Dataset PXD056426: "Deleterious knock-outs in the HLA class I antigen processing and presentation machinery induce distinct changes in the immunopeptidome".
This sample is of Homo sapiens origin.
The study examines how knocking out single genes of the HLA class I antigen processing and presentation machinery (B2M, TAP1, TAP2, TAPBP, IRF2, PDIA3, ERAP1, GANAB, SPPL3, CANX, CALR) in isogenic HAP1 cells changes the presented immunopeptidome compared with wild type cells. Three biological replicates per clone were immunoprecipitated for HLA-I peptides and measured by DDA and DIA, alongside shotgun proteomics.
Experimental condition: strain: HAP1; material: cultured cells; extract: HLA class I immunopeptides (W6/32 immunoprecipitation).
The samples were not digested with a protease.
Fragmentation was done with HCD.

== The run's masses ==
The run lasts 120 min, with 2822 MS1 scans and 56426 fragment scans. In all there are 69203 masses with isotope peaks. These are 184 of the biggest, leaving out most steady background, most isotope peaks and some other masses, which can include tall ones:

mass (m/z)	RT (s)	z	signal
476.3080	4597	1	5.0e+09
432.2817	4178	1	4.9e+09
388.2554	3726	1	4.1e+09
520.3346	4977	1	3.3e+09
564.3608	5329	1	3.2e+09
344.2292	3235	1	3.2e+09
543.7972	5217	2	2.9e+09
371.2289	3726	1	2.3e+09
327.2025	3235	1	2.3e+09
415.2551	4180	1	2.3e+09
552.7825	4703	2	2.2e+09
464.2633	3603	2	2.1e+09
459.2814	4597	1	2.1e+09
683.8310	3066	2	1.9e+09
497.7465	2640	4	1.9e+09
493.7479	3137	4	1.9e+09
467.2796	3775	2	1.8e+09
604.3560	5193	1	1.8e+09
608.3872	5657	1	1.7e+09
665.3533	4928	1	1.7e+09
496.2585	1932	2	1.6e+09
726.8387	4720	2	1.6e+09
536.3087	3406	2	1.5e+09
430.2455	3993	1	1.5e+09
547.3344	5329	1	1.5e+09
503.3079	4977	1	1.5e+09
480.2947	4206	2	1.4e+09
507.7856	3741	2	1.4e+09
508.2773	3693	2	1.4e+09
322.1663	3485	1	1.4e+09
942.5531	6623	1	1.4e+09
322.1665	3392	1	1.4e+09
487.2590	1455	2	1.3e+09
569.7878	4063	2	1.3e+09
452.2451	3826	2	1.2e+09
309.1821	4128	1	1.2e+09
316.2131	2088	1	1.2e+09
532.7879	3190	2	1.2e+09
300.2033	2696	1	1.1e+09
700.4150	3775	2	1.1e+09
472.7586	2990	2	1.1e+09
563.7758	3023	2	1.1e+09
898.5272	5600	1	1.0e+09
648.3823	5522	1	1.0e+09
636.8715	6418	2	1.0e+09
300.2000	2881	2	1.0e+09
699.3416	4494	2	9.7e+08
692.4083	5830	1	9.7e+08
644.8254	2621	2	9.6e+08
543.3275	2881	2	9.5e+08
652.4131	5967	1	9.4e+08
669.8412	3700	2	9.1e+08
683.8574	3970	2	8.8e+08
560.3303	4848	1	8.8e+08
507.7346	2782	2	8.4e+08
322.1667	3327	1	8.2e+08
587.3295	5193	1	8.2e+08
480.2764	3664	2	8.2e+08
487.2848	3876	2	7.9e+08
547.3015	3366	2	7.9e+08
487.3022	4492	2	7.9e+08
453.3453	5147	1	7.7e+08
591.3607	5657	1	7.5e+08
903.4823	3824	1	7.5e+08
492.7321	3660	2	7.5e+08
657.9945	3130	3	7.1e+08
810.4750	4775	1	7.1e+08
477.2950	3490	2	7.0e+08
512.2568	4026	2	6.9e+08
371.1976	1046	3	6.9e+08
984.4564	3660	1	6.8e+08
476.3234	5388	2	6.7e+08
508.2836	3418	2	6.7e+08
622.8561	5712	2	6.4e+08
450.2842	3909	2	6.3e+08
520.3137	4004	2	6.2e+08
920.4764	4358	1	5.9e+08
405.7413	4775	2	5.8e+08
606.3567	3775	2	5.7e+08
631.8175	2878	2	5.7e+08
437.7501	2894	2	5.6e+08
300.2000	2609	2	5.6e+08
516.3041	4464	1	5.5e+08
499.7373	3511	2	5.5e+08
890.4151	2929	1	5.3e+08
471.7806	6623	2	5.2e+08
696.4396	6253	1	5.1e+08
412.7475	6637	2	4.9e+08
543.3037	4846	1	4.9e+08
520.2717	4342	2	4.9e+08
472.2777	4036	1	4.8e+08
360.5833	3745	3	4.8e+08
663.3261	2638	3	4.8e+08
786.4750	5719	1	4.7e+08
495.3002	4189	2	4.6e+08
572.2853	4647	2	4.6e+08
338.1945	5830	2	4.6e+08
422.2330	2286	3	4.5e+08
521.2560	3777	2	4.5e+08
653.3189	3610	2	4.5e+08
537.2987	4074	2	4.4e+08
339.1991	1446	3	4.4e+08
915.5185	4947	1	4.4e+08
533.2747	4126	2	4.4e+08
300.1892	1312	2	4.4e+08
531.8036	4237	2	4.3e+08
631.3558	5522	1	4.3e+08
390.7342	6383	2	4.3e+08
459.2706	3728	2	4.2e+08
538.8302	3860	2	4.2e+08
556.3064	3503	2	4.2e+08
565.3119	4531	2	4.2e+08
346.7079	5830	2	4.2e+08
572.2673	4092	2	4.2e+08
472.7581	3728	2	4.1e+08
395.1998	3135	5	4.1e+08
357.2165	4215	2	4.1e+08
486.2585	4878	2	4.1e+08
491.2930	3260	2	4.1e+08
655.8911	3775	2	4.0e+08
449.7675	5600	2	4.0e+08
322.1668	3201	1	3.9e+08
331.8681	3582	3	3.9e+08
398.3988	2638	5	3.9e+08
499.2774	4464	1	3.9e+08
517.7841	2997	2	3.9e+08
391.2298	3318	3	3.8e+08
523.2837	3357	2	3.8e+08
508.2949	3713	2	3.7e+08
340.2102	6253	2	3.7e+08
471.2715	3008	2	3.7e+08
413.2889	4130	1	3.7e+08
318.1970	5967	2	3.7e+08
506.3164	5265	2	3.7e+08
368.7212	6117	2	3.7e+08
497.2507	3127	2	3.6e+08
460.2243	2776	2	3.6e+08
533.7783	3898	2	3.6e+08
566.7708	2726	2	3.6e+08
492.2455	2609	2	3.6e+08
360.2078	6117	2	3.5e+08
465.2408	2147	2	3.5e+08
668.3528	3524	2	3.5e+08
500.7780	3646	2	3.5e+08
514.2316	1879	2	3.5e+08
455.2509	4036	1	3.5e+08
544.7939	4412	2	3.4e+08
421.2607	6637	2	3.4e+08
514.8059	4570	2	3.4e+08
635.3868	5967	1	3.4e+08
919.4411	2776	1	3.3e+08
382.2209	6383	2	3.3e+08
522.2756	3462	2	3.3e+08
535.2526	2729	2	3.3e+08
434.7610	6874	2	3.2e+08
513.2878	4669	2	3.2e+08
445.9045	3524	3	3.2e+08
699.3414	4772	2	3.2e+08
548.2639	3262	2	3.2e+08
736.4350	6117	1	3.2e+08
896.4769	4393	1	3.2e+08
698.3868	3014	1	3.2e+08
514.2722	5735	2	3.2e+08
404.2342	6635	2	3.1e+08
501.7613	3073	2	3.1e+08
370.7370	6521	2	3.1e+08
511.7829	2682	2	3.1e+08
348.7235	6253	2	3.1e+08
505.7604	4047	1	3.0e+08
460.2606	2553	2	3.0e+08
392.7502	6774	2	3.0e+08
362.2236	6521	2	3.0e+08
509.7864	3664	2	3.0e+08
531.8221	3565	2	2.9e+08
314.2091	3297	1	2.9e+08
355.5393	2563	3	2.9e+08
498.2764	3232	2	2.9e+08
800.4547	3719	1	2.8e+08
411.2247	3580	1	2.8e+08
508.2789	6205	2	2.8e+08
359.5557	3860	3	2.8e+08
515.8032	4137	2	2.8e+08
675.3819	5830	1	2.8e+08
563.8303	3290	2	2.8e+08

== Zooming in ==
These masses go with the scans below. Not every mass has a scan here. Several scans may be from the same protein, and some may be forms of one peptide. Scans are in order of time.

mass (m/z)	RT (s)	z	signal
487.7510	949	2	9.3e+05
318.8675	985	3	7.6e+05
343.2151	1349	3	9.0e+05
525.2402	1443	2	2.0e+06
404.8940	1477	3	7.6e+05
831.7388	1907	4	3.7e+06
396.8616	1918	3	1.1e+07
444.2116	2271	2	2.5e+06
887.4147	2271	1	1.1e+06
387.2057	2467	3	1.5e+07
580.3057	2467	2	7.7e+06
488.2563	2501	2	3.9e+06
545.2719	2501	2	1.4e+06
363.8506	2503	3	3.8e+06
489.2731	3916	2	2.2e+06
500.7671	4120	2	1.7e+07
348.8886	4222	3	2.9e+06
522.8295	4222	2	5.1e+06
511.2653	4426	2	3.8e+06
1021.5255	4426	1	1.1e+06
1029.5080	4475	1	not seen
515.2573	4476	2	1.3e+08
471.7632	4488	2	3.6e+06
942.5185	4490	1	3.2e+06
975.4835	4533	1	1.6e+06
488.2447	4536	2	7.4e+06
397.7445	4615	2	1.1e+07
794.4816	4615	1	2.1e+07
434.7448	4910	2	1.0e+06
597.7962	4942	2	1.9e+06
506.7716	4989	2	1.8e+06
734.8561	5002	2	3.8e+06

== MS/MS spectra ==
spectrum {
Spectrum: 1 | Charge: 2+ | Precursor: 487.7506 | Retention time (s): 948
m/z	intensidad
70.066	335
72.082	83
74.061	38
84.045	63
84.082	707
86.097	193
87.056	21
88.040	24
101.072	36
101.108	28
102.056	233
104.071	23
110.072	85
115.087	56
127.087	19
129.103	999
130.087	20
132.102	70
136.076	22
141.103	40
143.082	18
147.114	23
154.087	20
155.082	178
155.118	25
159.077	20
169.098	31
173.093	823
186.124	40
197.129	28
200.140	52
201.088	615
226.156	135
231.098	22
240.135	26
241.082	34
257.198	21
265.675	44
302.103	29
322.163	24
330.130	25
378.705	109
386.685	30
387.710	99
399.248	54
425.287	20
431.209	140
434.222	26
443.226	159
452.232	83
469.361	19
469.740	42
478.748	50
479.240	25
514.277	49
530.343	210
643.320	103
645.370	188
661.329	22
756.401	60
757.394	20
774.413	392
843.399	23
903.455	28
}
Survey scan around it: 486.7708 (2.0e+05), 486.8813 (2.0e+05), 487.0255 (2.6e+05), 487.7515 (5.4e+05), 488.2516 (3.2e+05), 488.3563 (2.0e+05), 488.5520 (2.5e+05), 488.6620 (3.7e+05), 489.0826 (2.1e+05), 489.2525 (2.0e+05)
Possible sequences:
#1 AEEDRKNL [70%]
#2 AEEDGRGKL [20%]
Different peptides fit this precursor.
Fragment annotation for the leading candidate:
a2+: 173.093
immonium K-NH3: 84.082
b2+: 201.088
y6+: 774.413
immonium E: 102.056
y4+: 530.343
immonium L/I: 86.097
y5+: 645.370
y7-H2O++: 443.226
y6-H2O++: 378.705
y6++: 387.710
y7++: 452.232
y1+: 132.102
immonium E-H2O: 84.045
y6-H2O+: 756.401
int RKN: 399.248
p-H2O++: 478.748
int DRKN: 514.277
y4++: 265.675
y7+: 903.455
immonium K: 101.108
p-NH3++: 479.240
b3+: 330.130
immonium D: 88.040
b7+: 843.399
immonium N: 87.056

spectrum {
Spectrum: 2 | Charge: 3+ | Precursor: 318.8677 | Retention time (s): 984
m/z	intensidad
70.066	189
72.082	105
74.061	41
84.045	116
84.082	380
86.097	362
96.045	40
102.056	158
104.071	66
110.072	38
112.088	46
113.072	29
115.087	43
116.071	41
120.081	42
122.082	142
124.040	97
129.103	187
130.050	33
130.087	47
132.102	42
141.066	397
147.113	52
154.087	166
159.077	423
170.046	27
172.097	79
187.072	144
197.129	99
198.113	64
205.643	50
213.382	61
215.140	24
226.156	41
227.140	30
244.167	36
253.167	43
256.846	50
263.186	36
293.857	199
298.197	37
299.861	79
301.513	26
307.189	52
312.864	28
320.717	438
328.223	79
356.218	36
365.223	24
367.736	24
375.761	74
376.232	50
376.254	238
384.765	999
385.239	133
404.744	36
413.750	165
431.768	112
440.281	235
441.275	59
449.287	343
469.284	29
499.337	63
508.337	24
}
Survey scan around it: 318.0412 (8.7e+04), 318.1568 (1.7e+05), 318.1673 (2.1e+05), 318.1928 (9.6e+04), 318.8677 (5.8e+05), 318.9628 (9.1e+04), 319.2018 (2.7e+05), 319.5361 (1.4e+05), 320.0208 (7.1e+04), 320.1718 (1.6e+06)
Possible sequences:
#1 GEIRVRPK [99%]
Fragment annotation:
y6++: 384.765
a2+: 159.077
immonium K-NH3: 84.082
immonium L/I: 86.097
y7++: 449.287
y6-NH3++: 376.254
y7-H2O++: 440.281
immonium P: 70.066
y1-H2O+: 129.103
immonium E: 102.056
b2+: 187.072
immonium E-H2O: 84.045
immonium V: 72.082
y7+++: 299.861
y5++: 328.223
y4+: 499.337
y1+: 147.113
y6+++: 256.846
y1-NH3+: 130.087
immonium R-NH3: 112.088
y1++: 74.061
y2-H2O+: 226.156
y2+: 244.167
b6++: 356.218
b7++: 404.744
y2-NH3+: 227.140
p-H2O+++: 312.864

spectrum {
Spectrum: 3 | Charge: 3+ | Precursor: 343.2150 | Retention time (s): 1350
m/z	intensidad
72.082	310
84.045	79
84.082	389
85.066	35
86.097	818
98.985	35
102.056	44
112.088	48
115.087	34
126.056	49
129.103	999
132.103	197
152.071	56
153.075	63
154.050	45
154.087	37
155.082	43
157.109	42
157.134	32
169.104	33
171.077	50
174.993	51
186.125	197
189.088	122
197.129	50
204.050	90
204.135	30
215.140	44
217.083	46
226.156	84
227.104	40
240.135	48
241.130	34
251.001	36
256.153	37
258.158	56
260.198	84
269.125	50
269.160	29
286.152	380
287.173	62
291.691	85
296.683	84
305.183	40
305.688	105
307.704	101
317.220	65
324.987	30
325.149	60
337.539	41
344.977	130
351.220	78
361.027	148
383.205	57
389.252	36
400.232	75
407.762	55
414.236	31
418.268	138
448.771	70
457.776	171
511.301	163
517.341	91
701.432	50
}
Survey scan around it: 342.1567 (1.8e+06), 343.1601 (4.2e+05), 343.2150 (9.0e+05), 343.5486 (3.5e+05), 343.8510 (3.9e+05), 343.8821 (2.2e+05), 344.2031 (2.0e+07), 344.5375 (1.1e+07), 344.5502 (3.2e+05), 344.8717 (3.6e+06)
Possible sequences:
#1 REPKVTGKL [99%]
Fragment annotation:
immonium L/I: 86.097
immonium K-NH3: 84.082
b2+: 286.152
immonium V: 72.082
y1+: 132.103
b4+: 511.301
y4+: 418.268
b5++: 305.688
y5+: 517.341
b5-H2O++: 296.683
y2+: 260.198
immonium E-H2O: 84.045
b8++: 448.771
y3+: 317.220
int TGK: 287.173
b3+: 383.205
a2+: 258.158
b2-NH3+: 269.125
immonium R-NH3: 112.088
immonium E: 102.056
p-NH3+++: 337.539
b4++: 256.153
int TGK-H2O: 269.160

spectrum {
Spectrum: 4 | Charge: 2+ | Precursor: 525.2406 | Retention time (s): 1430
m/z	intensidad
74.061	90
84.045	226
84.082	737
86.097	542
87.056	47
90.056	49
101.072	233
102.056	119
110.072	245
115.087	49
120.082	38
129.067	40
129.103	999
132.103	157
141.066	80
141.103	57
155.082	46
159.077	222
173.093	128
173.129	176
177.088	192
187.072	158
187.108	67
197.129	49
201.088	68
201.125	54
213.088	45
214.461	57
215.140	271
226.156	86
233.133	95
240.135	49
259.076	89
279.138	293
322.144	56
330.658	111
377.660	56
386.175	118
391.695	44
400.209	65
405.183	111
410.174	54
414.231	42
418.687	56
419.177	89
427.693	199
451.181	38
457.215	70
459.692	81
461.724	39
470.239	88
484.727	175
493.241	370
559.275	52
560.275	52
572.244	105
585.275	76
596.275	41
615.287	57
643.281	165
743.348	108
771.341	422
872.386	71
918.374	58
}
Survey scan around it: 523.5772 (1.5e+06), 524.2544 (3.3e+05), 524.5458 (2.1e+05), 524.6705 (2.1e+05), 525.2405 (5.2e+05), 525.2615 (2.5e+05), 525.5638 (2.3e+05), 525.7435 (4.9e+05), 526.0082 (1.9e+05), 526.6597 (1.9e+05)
Possible sequences:
#1 GENRDAQM[Oxidation]L [99%]
Fragment annotation:
immonium L/I: 86.097
b7+: 771.341
p-CH4SO++: 493.241
y2+: 279.138
y2-CH4SO+: 215.140
immonium Q: 101.072
immonium E-H2O: 84.045
a2+: 159.077
b6+: 643.281
b2+: 187.072
y1+: 132.103
immonium E: 102.056
b7++: 386.175
a7+: 743.348
b5+: 572.244
b8++: 459.692
b4+: 457.215
b8+: 918.374
a6+: 615.287
b6++: 322.144
b7-NH3++: 377.660
immonium N: 87.056
b8-NH3++: 451.181

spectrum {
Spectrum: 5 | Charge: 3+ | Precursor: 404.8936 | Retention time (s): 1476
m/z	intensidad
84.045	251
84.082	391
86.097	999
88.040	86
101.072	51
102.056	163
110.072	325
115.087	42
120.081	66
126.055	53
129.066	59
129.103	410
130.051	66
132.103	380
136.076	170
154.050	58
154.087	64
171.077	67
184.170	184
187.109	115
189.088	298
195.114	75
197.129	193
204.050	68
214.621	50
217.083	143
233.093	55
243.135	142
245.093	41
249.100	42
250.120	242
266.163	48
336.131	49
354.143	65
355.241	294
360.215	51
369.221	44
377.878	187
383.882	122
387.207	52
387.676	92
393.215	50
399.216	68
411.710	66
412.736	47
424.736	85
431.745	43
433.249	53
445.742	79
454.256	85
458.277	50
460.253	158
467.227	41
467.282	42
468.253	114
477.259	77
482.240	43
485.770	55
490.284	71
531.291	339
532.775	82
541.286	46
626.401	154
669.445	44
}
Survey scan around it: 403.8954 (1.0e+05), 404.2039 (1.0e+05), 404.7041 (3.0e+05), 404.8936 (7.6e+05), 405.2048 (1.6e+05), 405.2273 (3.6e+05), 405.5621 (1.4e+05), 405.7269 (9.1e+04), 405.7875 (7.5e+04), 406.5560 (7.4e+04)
Possible sequences:
#1 SEHKTKLEQL [99%]
Fragment annotation:
immonium L/I: 86.097
immonium K-NH3: 84.082
y1+: 132.103
immonium H: 110.072
a2+: 189.088
immonium E-H2O: 84.045
immonium E: 102.056
b2+: 217.083
y2-NH3+: 243.135
b8-H2O++: 468.253
b9-NH3++: 532.775
b8++: 477.259
y8-NH3++: 490.284
p-NH3+++: 399.216
b3+: 354.143
immonium Q: 101.072
b3-H2O+: 336.131
b7++: 412.736
b9++: 541.286
b4+: 482.240

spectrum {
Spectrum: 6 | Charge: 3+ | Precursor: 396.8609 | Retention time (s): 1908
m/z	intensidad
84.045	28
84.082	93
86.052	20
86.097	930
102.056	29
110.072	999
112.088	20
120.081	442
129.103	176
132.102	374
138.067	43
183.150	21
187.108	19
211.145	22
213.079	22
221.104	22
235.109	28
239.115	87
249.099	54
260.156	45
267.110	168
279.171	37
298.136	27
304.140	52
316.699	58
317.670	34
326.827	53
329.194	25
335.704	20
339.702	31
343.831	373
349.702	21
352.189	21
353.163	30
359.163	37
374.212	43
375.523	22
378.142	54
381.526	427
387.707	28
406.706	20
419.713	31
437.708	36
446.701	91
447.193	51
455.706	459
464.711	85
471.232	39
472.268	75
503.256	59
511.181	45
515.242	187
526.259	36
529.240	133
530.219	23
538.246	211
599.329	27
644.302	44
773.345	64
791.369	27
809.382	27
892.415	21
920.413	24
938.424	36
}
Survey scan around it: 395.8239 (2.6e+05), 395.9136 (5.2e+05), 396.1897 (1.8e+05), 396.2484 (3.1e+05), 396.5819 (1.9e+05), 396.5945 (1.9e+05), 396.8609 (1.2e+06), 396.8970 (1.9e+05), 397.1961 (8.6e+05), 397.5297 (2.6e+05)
Possible sequences:
#1 HEEDRKDFL [99%]
Fragment annotation:
immonium H: 110.072
immonium L/I: 86.097
b7++: 455.706
immonium F: 120.081
y1+: 132.102
b2+: 267.110
b8++: 529.240
immonium K-NH3: 84.082
b7-H2O++: 446.701
a2+: 239.115
b2-H2O+: 249.099
b3-H2O+: 378.142
b7-NH3++: 447.193
b4+: 511.181
y2+: 279.171
y8++: 526.259
y5++: 339.702
immonium E: 102.056
immonium E-H2O: 84.045
int EEDR: 530.219
immonium R-NH3: 112.088

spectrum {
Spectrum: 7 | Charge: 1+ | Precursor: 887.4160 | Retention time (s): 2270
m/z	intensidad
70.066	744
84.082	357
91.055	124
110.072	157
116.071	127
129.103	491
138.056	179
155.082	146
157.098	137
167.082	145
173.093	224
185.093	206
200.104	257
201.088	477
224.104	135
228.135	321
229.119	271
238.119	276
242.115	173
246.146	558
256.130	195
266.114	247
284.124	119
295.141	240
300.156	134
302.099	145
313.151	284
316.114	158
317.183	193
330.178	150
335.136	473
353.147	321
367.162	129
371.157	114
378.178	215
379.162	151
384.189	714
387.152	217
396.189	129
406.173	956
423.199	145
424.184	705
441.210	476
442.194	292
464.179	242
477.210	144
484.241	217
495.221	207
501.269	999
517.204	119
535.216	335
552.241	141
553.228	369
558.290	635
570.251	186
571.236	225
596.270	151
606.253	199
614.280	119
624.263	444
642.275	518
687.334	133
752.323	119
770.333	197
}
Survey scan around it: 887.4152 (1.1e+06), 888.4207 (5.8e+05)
Possible sequences:
#1 AEASPDAQV [95%]
Fragment annotation:
immonium P: 70.066
y2+: 246.146
b7+: 642.275
b2+: 201.088
b7-H2O+: 624.263
b6-H2O+: 553.228
y2-H2O+: 228.135
int ASP-H2O: 238.119
b6+: 571.236
a2+: 173.093
b8+: 770.333
int ASP: 256.130
y3+: 317.183
y7+: 687.334
b8-H2O+: 752.323
int PDA: 284.124
a7+: 614.280
int ASPD: 371.157

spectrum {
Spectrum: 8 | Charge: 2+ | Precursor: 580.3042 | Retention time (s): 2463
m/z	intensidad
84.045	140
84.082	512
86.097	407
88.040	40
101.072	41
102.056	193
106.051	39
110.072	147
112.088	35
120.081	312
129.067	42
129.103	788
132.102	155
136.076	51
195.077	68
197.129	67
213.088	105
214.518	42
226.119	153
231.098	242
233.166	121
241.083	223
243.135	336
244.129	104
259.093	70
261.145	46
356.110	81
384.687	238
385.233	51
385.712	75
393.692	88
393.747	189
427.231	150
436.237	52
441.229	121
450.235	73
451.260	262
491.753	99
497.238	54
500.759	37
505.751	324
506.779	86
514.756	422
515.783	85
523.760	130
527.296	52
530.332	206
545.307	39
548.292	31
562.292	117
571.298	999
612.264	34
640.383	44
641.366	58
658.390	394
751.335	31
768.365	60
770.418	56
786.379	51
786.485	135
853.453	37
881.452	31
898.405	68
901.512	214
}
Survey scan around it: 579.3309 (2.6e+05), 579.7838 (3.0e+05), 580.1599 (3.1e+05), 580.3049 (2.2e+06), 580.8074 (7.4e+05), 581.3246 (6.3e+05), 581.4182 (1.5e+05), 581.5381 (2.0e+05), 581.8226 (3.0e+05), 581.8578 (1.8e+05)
Possible sequences:
#1 EEDKQRIEL [99%]
Fragment annotation:
p-H2O++: 571.298
immonium K-NH3: 84.082
b8++: 514.756
immonium L/I: 86.097
y5+: 658.390
y2-H2O+: 243.135
b8-H2O++: 505.751
y7++: 451.260
a2+: 231.098
b6-H2O++: 384.687
b2-H2O+: 241.083
y7+: 901.512
y4+: 530.332
a1+: 102.056
y6++: 393.747
y1+: 132.102
immonium E-H2O: 84.045
y6+: 786.485
b7-H2O++: 441.229
int DK: 244.129
b6++: 393.692
y8-H2O++: 506.779
y8++: 515.783
b3-H2O+: 356.110
b7++: 450.235
b2+: 259.093
b6-H2O+: 768.365
y5-NH3+: 641.366
int QRIE: 527.296
y6-NH3++: 385.233
b6+: 786.379
y2+: 261.145
y5-H2O+: 640.383
immonium Q: 101.072
immonium D: 88.040
immonium R-NH3: 112.088
b5-H2O+: 612.264
b7-H2O+: 881.452

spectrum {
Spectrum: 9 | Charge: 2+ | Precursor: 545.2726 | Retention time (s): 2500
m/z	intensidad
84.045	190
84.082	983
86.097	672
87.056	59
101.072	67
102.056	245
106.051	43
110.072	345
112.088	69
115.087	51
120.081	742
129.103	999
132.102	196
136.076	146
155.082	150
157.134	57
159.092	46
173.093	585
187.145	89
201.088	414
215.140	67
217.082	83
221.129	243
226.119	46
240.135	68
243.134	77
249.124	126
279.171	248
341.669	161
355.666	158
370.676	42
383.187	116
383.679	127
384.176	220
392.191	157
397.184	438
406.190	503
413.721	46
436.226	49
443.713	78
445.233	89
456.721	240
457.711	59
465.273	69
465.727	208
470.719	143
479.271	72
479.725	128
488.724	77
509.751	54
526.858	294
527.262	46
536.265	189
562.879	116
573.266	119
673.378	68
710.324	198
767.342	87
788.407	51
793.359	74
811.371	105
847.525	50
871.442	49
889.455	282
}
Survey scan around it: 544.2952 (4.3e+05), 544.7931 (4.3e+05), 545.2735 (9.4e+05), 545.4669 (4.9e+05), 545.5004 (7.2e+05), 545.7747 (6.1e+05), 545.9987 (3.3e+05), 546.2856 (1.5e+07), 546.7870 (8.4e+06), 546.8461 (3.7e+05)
Possible sequences:
#1 AETDRHTFL [99%]
Fragment annotation:
immonium F: 120.081
immonium L/I: 86.097
a2+: 173.093
b7++: 406.190
b7-H2O++: 397.184
b2+: 201.088
immonium H: 110.072
y7+: 889.455
y2+: 279.171
immonium E: 102.056
int TF-CO: 221.129
b6+: 710.324
y1+: 132.102
immonium E-H2O: 84.045
p-H2O++: 536.265
b6++: 355.666
b8-H2O++: 470.719
b8++: 479.725
int TF: 249.124
b5+: 573.266
b7+: 811.371
y7++: 445.233
int TD: 217.082
b7-H2O+: 793.359
immonium R-NH3: 112.088
y5+: 673.378
y8++: 509.751
y6+: 788.407
y7-H2O+: 871.442
y7-H2O++: 436.226

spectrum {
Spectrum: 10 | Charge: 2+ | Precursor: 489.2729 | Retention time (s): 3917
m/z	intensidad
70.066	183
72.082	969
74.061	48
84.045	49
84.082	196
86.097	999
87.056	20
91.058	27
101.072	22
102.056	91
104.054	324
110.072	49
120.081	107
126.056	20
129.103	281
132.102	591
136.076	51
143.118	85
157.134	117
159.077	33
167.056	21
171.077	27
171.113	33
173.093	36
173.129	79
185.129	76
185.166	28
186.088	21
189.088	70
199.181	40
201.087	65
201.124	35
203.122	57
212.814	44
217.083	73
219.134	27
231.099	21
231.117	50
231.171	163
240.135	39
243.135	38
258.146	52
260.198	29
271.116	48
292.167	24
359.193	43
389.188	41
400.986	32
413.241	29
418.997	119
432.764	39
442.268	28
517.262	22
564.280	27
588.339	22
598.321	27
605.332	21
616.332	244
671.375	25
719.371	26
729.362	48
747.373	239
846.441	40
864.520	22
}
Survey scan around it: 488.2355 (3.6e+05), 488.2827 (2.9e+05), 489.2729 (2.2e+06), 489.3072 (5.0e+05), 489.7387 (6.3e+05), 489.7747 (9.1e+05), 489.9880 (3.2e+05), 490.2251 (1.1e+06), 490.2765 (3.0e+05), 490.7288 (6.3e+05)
Possible sequences:
#1 KETTGVMVL [99%]
Fragment annotation:
immonium L/I: 86.097
immonium V: 72.082
y1+: 132.102
immonium M: 104.054
b6+: 616.332
b7+: 747.373
immonium K-NH3: 84.082
y2+: 231.171
immonium E: 102.056
int VM-CO: 203.122
b2+: 258.146
int VM: 231.117
immonium E-H2O: 84.045
immonium T: 74.061
b7-H2O+: 729.362
b3+: 359.193
int TGVM: 389.188
b8+: 846.441
b2-H2O+: 240.135
int TG: 159.077
b6-H2O+: 598.321
b5+: 517.262
a6+: 588.339
int ET: 231.099

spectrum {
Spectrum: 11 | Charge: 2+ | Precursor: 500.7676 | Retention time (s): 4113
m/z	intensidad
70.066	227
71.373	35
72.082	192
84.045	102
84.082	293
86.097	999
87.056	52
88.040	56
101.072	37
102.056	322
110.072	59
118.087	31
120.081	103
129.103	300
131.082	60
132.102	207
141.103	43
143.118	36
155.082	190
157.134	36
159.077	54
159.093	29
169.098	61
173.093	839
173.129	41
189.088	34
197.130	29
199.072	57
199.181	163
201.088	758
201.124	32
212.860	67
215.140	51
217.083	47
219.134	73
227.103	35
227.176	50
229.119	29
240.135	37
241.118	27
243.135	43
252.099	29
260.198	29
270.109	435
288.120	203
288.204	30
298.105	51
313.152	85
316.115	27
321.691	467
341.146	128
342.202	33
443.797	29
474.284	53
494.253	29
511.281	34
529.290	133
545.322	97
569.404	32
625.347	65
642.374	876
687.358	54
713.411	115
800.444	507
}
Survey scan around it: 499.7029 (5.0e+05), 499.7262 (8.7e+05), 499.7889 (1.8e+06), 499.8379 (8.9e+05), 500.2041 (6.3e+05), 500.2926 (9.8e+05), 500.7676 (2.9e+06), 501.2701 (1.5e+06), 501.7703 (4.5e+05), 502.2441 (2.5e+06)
Possible sequences:
#1 AESAPAWRL [99%]
Fragment annotation:
immonium L/I: 86.097
y5+: 642.374
a2+: 173.093
b2+: 201.088
y7+: 800.444
y5++: 321.691
b3-H2O+: 270.109
immonium E: 102.056
immonium P: 70.066
y1+: 132.102
b3+: 288.120
b4-H2O+: 341.146
y6+: 713.411
immonium E-H2O: 84.045
y4+: 545.322
y5-NH3+: 625.347
int AP: 169.098
int SA-CO: 131.082
int ES-H2O: 199.072
int SA: 159.077
y3+: 474.284
int ES: 217.083
int AP-CO: 141.103
int APA: 240.135
int ES-CO: 189.088
int PAWR: 511.281
y2+: 288.204
immonium W: 159.093

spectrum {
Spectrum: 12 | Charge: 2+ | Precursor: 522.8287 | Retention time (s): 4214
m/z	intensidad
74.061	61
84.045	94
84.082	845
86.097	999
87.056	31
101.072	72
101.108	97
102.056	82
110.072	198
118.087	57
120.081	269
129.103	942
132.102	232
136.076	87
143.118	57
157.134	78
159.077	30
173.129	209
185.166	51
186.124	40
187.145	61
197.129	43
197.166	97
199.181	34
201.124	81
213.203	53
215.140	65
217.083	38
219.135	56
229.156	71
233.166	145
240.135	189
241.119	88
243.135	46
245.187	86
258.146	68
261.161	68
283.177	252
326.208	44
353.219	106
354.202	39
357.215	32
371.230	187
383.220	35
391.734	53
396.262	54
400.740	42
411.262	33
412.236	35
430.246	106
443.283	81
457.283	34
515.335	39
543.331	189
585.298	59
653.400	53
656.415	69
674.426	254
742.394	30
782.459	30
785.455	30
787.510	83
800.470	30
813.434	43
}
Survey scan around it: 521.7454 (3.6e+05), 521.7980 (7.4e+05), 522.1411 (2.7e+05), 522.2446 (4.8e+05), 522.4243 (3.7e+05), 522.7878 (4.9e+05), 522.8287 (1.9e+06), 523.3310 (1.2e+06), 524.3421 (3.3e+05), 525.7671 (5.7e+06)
Possible sequences:
#1 KELPGKFLL [99%]
Fragment annotation:
immonium L/I: 86.097
immonium K-NH3: 84.082
immonium F: 120.081
y6+: 674.426
int PGK: 283.177
y1+: 132.102
int PGKFL: 543.331
b2-H2O+: 240.135
b3+: 371.230
int PGKF: 430.246
b3-H2O+: 353.219
a1+: 101.108
immonium E-H2O: 84.045
b2-NH3+: 241.119
y2+: 245.187
y7+: 787.510
immonium E: 102.056
b2+: 258.146
int LPGK: 396.262
b6+: 653.400
b7-H2O++: 391.734
b7++: 400.740
b3-NH3+: 354.202
b8++: 457.283
b7-H2O+: 782.459
b7+: 800.470

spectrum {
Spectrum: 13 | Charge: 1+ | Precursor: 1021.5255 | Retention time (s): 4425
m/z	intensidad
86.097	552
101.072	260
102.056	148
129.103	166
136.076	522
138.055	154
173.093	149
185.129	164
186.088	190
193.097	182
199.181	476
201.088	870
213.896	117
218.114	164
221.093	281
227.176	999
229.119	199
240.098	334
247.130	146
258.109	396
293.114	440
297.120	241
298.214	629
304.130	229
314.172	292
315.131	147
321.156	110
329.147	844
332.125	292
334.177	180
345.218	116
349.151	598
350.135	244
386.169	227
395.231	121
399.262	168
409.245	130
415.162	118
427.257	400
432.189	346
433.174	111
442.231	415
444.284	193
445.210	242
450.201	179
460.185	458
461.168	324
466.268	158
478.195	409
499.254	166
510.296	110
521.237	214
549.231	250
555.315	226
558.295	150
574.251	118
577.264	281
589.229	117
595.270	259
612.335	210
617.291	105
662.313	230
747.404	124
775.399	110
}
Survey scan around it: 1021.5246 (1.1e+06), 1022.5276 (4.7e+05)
Possible sequences:
#1 LLAEQGYEV [99%]
Fragment annotation:
b2+: 227.176
int AEQ: 329.147
b3+: 298.214
int QGY: 349.151
immonium L/I: 86.097
immonium Y: 136.076
a2+: 199.181
int LAEQ: 442.231
int EQGY: 478.195
b4+: 427.257
int GYE-H2O: 332.125
int LAE: 314.172
y5-H2O+: 577.264
immonium Q: 101.072
y5+: 595.270
int GYE: 350.135
int EQG-H2O: 297.120
int AEQG: 386.169
b5+: 555.315
b6+: 612.335
y2-H2O+: 229.119
a4+: 399.262
immonium E: 102.056
int EQG: 315.131
y2+: 247.130
b4-H2O+: 409.245
a7+: 747.404
b7+: 775.399

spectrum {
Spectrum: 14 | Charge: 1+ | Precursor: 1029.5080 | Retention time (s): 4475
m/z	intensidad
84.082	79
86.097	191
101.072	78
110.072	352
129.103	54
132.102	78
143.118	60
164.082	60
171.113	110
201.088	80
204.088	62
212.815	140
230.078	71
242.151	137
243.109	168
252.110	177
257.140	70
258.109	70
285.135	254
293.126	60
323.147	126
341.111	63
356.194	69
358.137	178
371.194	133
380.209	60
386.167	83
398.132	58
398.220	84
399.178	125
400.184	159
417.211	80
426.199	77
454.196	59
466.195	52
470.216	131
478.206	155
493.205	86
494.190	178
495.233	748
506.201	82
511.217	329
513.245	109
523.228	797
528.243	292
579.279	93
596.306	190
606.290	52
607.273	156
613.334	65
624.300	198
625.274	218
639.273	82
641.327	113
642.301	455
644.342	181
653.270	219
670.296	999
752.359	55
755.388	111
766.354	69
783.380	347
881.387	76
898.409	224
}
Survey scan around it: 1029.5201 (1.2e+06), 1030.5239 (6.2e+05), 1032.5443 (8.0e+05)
Possible sequences:
#1 AEANHFIDL [99%]
Fragment annotation:
b6+: 670.296
b5+: 523.228
a5+: 495.233
a6+: 642.301
immonium H: 110.072
b7+: 783.380
b8+: 898.409
b6-NH3+: 653.270
immonium L/I: 86.097
y5+: 644.342
int ANHF: 470.216
int ANH: 323.147
int NHF: 399.178
a7+: 755.388
int HFID: 513.245
int HFI: 398.220
b4+: 386.167
b5-NH3+: 506.201
b2+: 201.088
y1+: 132.102
b8-NH3+: 881.387
b7-NH3+: 766.354

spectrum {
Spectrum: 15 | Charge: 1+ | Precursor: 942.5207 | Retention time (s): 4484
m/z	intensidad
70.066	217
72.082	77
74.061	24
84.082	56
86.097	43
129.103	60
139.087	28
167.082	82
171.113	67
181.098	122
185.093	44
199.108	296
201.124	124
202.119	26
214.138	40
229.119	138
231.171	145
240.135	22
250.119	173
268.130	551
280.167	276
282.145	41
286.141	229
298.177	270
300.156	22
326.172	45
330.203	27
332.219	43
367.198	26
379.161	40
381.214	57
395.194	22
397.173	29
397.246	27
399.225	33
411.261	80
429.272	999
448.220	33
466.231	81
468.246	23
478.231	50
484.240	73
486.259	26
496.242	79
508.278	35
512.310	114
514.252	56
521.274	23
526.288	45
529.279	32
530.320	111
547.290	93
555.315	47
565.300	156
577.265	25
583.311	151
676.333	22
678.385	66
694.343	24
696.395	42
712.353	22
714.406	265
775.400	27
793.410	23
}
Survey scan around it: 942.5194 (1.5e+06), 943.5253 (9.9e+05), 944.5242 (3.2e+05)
Possible sequences:
#1 VEPSTPTVL [99%]
Fragment annotation:
y4+: 429.272
int PST-H2O: 268.130
int TP: 199.108
a3+: 298.177
y7+: 714.406
int PST: 286.141
immonium P: 70.066
int PSTPTV: 583.311
y2+: 231.171
b2+: 229.119
a2+: 201.124
int TP-H2O: 181.098
y5-H2O+: 512.310
y5+: 530.320
int PS-H2O: 167.082
y4-H2O+: 411.261
b5-H2O+: 496.242
immonium V: 72.082
int PSTPT: 484.240
int TP-CO: 171.113
b5+: 514.252
b3+: 326.172
int PS: 185.093
immonium L/I: 86.097
y3+: 332.219
y7-H2O+: 696.395
int TPT-H2O: 282.145
int TPTV: 399.225
a5+: 486.259
b7-H2O+: 694.343
immonium T: 74.061
b8-H2O+: 793.410
int TPT: 300.156
b7+: 712.353
b4-H2O+: 395.194

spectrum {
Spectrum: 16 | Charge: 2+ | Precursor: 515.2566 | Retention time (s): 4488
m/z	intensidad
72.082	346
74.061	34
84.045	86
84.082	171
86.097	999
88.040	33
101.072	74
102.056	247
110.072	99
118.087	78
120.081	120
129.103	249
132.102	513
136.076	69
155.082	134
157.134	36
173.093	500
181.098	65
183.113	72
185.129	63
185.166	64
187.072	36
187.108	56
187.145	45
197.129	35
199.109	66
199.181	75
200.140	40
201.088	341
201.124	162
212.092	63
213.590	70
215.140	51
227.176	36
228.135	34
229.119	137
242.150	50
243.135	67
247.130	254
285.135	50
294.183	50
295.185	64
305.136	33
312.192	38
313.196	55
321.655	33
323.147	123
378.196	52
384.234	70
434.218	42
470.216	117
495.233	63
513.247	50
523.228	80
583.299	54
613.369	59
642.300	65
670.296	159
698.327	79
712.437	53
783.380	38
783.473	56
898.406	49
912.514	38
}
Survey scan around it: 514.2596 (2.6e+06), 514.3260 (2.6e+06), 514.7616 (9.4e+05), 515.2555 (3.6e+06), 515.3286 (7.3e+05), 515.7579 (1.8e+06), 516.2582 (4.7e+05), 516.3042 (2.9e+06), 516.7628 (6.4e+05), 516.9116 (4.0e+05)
The same neutral mass as scan 14, at another charge and at about the same time. Recurring here: scan 14's b2+, b5+, b6+, b7+, b8+ and y1+.
Possible sequences:
#1 AEANHFIDL [99%]
Fragment annotation:
immonium L/I: 86.097
y1+: 132.102
a2+: 173.093
b2+: 201.088
y2+: 247.130
immonium E: 102.056
b6+: 670.296
y2-H2O+: 229.119
int ANH: 323.147
immonium F: 120.081
int ANHF: 470.216
immonium H: 110.072
immonium E-H2O: 84.045
b5+: 523.228
a6+: 642.300
a5+: 495.233
int HFID: 513.247
int HF: 285.135
b8+: 898.406
b7+: 783.380
immonium D: 88.040

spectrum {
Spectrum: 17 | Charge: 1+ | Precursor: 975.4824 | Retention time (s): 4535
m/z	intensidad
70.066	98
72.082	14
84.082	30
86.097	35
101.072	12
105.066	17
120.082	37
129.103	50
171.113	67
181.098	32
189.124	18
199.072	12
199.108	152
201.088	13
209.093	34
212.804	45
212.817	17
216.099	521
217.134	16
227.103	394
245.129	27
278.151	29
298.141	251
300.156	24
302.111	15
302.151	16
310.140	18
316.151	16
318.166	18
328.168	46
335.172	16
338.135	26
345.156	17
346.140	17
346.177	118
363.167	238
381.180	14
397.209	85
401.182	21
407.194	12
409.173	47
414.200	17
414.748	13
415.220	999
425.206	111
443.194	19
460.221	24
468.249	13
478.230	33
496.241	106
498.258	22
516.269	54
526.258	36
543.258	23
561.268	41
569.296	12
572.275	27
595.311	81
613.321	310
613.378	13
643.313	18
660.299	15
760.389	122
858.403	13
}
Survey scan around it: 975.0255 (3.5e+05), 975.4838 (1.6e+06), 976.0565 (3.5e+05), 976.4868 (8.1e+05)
Possible sequences:
#1 SQFPTPEAV [99%]
Fragment annotation:
y4+: 415.220
b2+: 216.099
int PE: 227.103
y6+: 613.321
int PEA: 298.141
b3+: 363.167
int PT: 199.108
y7+: 760.389
int FPT: 346.177
int PTPE: 425.206
int PTPEA: 496.241
immonium P: 70.066
y4-H2O+: 397.209
y6-H2O+: 595.311
y2-H2O+: 171.113
y5+: 516.269
int FPT-H2O: 328.168
b5+: 561.268
immonium F: 120.082
int PE-H2O: 209.093
int PT-H2O: 181.098
int FP: 245.129
b4+: 460.221
y3-H2O+: 300.156
b5-H2O+: 543.258
y5-H2O+: 498.258
b4-NH3+: 443.194
y3+: 318.166
y2+: 189.124
int FP-CO: 217.134
a3+: 335.172
immonium V: 72.082
b8+: 858.403
int EA: 201.088
immonium Q: 101.072

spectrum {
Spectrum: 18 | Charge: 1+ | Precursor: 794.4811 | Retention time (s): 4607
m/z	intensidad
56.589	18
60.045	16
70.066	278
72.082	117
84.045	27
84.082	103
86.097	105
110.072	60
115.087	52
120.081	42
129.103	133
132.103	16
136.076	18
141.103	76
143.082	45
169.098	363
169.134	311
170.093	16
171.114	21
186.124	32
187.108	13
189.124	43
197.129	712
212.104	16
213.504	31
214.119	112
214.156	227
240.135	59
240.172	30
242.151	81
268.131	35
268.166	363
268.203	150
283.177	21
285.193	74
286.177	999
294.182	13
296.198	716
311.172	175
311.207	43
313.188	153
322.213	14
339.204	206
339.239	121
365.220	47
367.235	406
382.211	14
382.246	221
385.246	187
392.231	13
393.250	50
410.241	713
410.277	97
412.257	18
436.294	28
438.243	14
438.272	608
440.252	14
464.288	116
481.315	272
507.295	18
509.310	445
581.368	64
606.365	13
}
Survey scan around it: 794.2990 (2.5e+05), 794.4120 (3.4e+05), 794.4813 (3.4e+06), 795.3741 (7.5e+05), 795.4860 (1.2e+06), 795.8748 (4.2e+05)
Possible sequences:
#1 AAAPVVPAV [95%]
Fragment annotation:
y3+: 286.177
int PVV: 296.198
b5+: 410.241
b6+: 509.310
y4-H2O+: 367.235
y3-H2O+: 268.166
immonium P: 70.066
a6+: 481.315
a5+: 382.246
int AAPV: 339.204
y4+: 385.246
b4+: 311.172
immonium V: 72.082
int PVVPA: 464.288
b3+: 214.119
y6+: 581.368
int AAP: 240.135
a2+: 115.087
int PVVP: 393.250
b2+: 143.082
y2+: 189.124
a3+: 186.124
y2-H2O+: 171.114
a4+: 283.177
b7+: 606.365
b5-H2O+: 392.231

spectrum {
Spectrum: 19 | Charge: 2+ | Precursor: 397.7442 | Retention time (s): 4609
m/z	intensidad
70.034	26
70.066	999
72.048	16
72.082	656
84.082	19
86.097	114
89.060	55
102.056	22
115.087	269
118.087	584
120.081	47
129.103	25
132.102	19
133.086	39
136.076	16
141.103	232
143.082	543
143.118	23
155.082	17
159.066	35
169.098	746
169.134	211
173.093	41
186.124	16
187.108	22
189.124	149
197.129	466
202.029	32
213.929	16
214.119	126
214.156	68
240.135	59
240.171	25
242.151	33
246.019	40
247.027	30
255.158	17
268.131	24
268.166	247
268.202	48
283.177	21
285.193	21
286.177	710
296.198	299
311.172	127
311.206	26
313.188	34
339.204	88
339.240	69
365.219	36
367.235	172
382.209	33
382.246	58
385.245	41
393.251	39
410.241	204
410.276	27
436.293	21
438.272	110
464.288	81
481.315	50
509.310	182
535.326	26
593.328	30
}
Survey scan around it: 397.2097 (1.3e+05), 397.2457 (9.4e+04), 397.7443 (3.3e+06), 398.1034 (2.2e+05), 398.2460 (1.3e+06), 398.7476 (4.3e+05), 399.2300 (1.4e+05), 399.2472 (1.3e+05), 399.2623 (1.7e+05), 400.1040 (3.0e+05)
Same neutral mass as scan 18, in a different charge state and at about the same time. The peaks in common include scan 18's b2+, b3+, b4+, b5+, b6+, y2+, y3+ and y4+.
Possible sequences:
#1 AAAPVVPAV [99%]
Fragment annotation:
immonium P: 70.066
int AP: 169.098
y3+: 286.177
immonium V: 72.082
y1+: 118.087
b2+: 143.082
int PV: 197.129
int PVV: 296.198
a2+: 115.087
y3-H2O+: 268.166
int AP-CO: 141.103
int PV-CO: 169.134
b5+: 410.241
b6+: 509.310
y4-H2O+: 367.235
y2+: 189.124
b4+: 311.172
b3+: 214.119
int AAPV: 339.204
int PVVPA: 464.288
int AAP: 240.135
a5+: 382.246
a6+: 481.315
y4+: 385.245
int PVVP: 393.251
a4+: 283.177
a3+: 186.124

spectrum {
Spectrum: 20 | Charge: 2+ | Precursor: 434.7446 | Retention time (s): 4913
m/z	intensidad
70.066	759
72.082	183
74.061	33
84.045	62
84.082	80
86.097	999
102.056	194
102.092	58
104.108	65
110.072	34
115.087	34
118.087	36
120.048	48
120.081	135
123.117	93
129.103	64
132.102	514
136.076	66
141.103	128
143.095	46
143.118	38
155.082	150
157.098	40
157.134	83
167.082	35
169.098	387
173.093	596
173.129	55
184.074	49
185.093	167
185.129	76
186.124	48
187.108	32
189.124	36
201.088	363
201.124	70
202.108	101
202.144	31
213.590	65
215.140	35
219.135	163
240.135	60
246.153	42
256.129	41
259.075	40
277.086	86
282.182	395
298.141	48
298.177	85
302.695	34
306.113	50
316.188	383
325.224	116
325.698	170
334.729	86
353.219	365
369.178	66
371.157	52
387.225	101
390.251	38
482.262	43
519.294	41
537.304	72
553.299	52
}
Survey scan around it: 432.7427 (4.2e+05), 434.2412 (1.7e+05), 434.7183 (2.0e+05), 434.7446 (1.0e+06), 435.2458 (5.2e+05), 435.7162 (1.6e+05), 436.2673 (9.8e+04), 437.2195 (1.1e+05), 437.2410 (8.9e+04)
Possible sequences:
#1 AEPALAPSL [99%]
Fragment annotation:
immonium L/I: 86.097
immonium P: 70.066
a2+: 173.093
y1+: 132.102
int PAL: 282.182
int PA: 169.098
y3+: 316.188
int PALA: 353.219
b2+: 201.088
immonium E: 102.056
int PS: 185.093
y2+: 219.135
int PA-CO: 141.103
y4+: 387.225
y3-H2O+: 298.177
int AL-CO: 157.134
int AL: 185.129
int PALAPS: 537.304
y2-H2O+: 201.124
b4+: 369.178
immonium E-H2O: 84.045
b6+: 553.299
b3+: 298.141
b5+: 482.262
int APS: 256.129
int PS-CO: 157.098
int PS-H2O: 167.082

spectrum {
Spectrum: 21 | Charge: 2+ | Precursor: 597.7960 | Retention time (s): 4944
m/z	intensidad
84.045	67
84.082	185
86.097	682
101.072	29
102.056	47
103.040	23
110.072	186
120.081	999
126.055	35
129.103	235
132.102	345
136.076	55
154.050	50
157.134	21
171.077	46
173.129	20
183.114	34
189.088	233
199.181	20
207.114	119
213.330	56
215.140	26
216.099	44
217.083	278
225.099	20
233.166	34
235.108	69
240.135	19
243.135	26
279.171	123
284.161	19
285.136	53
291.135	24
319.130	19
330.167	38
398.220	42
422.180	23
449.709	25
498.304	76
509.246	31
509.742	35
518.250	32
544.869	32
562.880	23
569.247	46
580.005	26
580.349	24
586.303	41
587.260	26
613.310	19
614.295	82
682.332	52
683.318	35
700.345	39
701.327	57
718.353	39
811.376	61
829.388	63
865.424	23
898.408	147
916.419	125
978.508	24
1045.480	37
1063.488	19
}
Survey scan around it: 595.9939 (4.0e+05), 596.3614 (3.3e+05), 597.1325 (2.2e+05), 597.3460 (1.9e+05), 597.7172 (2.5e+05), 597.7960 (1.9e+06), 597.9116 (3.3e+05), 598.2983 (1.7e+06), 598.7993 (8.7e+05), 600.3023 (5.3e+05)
Possible sequences:
#1 SEIFHSQSFL [99%]
Fragment annotation:
immonium F: 120.081
immonium L/I: 86.097
y1+: 132.102
b2+: 217.083
a2+: 189.088
immonium H: 110.072
b8-H2O+: 898.408
b8+: 916.419
y2+: 279.171
int SF-CO: 207.114
b5+: 614.295
int SF: 235.108
immonium E-H2O: 84.045
b7+: 829.388
b7-H2O+: 811.376
b6+: 701.327
int FH: 285.136
immonium E: 102.056
int SQ: 216.099
int IFH: 398.220
a5+: 586.303
y6-H2O+: 700.345
y6+: 718.353
b3+: 330.167
b9-H2O+: 1045.480
b6-H2O+: 683.318
immonium Q: 101.072
int EI-CO: 215.140
int EI: 243.135
b8-H2O++: 449.709
y8+: 978.508
y7+: 865.424
int HS: 225.099
b9+: 1063.488

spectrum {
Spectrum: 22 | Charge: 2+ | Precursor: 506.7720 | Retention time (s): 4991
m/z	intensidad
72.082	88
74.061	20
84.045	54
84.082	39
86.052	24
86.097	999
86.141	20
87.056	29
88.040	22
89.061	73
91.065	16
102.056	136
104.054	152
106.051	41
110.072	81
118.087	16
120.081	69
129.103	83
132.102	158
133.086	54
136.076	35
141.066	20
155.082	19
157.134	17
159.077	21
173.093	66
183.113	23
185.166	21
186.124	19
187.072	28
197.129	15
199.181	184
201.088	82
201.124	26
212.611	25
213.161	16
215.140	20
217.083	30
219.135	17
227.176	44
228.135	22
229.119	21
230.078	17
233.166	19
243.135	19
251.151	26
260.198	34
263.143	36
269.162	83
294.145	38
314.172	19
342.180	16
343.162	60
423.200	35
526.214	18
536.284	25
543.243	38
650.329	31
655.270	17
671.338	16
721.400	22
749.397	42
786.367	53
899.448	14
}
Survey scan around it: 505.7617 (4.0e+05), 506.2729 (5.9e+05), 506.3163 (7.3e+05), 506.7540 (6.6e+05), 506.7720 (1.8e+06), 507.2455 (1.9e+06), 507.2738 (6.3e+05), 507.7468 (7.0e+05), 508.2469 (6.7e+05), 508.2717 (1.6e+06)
Possible sequences:
#1 LLDDSSLHL [99%]
Fragment annotation:
immonium L/I: 86.097
a2+: 199.181
y1+: 132.102
y2+: 269.162
immonium H: 110.072
y7+: 786.367
b2+: 227.176
y2-H2O+: 251.151
int SL: 201.124
int SL-H2O: 183.113
immonium D: 88.040
int LD: 229.119
y6+: 671.338
y8+: 899.448

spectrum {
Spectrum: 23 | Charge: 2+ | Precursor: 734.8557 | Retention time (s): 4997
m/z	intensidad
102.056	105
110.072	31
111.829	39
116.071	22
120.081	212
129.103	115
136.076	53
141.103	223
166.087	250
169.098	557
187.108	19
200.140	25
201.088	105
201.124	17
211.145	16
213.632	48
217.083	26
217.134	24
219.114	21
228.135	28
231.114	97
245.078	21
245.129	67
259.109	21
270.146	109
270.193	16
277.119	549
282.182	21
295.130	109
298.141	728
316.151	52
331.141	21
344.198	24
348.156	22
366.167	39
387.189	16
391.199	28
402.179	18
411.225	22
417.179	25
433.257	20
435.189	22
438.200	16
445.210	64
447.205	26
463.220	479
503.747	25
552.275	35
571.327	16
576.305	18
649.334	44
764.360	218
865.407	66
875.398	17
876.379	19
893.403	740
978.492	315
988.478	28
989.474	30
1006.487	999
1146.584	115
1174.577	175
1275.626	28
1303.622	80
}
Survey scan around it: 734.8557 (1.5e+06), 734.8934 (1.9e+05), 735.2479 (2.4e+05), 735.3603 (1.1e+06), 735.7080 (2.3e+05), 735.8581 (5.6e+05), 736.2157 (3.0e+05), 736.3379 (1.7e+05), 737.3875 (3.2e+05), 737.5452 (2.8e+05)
Possible sequences:
#1 RLYSEDELPAEF [99%]
Fragment annotation:
b8+: 1006.487
b7+: 893.403
int PAE: 298.141
int PA: 169.098
y2-H2O+: 277.119
y4+: 463.220
a8+: 978.492
y1+: 166.087
int PA-CO: 141.103
b6+: 764.360
immonium F: 120.081
b10+: 1174.577
a10+: 1146.584
y2+: 295.130
immonium E: 102.056
int AE: 201.088
b11+: 1303.622
a7+: 865.407
y4-H2O+: 445.210
immonium Y: 136.076
b5+: 649.334
y3+: 366.167
b9++: 552.275
b8-H2O+ M+1: 989.474
a11+: 1275.626
b8-H2O+: 988.478
b7++: 447.205
int SE: 217.083
b8++: 503.747
int ELPA: 411.225
y3-H2O+: 348.156
int ED: 245.078
int LPA: 282.182
b3+: 433.257
b7-NH3+: 876.379
y5+: 576.305
b7-H2O+: 875.398
int LP: 211.145
b7-H2O++: 438.200
b2+: 270.193

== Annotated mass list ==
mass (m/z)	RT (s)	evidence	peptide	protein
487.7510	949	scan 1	AEEDRKNL (uncertain)	-
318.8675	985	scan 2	GEIRVRPK	SUPT6H
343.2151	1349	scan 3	REPKVTGKL	NOP2
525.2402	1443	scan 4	GENRDAQM[Oxidation]L	SUPT6H
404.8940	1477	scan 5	SEHKTKLEQL	SCYL2
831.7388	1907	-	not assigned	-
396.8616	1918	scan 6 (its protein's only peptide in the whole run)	HEEDRKDFL	NCOA3 (rests on one peptide)
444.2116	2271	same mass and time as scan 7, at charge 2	AEASPDAQV	SEL1L
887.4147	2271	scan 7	AEASPDAQV	SEL1L
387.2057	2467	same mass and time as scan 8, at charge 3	EEDKQRIEL	RRP7A (or a close relative)
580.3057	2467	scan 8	EEDKQRIEL	RRP7A (or a close relative)
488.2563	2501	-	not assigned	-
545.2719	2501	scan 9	AETDRHTFL	TRIM62
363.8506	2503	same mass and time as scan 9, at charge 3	AETDRHTFL	TRIM62
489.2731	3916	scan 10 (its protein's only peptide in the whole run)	KETTGVMVL	RPUSD4 (rests on one peptide)
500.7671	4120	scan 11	AESAPAWRL	PDCD2
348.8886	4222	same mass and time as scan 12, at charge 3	KELPGKFLL	SUPT6H
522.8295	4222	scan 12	KELPGKFLL	SUPT6H
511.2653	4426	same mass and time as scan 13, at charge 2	LLAEQGYEV	SEL1L
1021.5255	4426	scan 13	LLAEQGYEV	SEL1L
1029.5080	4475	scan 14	AEANHFIDL	OGT
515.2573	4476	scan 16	AEANHFIDL	OGT
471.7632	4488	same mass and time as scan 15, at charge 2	VEPSTPTVL	NCOR2
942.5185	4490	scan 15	VEPSTPTVL	NCOR2
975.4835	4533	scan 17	SQFPTPEAV	SUPT6H
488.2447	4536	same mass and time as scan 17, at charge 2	SQFPTPEAV	SUPT6H
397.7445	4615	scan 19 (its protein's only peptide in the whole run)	AAAPVVPAV	TNKS (rests on one peptide)
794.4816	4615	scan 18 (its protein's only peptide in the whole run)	AAAPVVPAV	TNKS (rests on one peptide)
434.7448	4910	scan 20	AEPALAPSL	TRIM62
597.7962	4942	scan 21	SEIFHSQSFL	SEPTIN10
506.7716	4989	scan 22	LLDDSSLHL	LLGL1
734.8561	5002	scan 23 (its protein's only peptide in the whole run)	RLYSEDELPAEF	CFAP20 (rests on one peptide)

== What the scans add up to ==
- Scans 2, 4, 12 and 17: 4 peptides of Transcription elongation factor SPT6 (SUPT6H, Q7KZ85). These scans cover residues 249-256, 576-584, 852-860 and 1466-1474 of its 1726 residues.
- Scans 7 and 13: 2 peptides of Protein sel-1 homolog 1 (SEL1L, Q9UBV2). These scans cover residues 580-588 and 695-703 of its 794 residues.
- Scans 9 and 20: 2 peptides of E3 ubiquitin-protein ligase TRIM62 (TRIM62, Q9BVG3). These scans cover residues 58-66 and 237-245 of its 475 residues.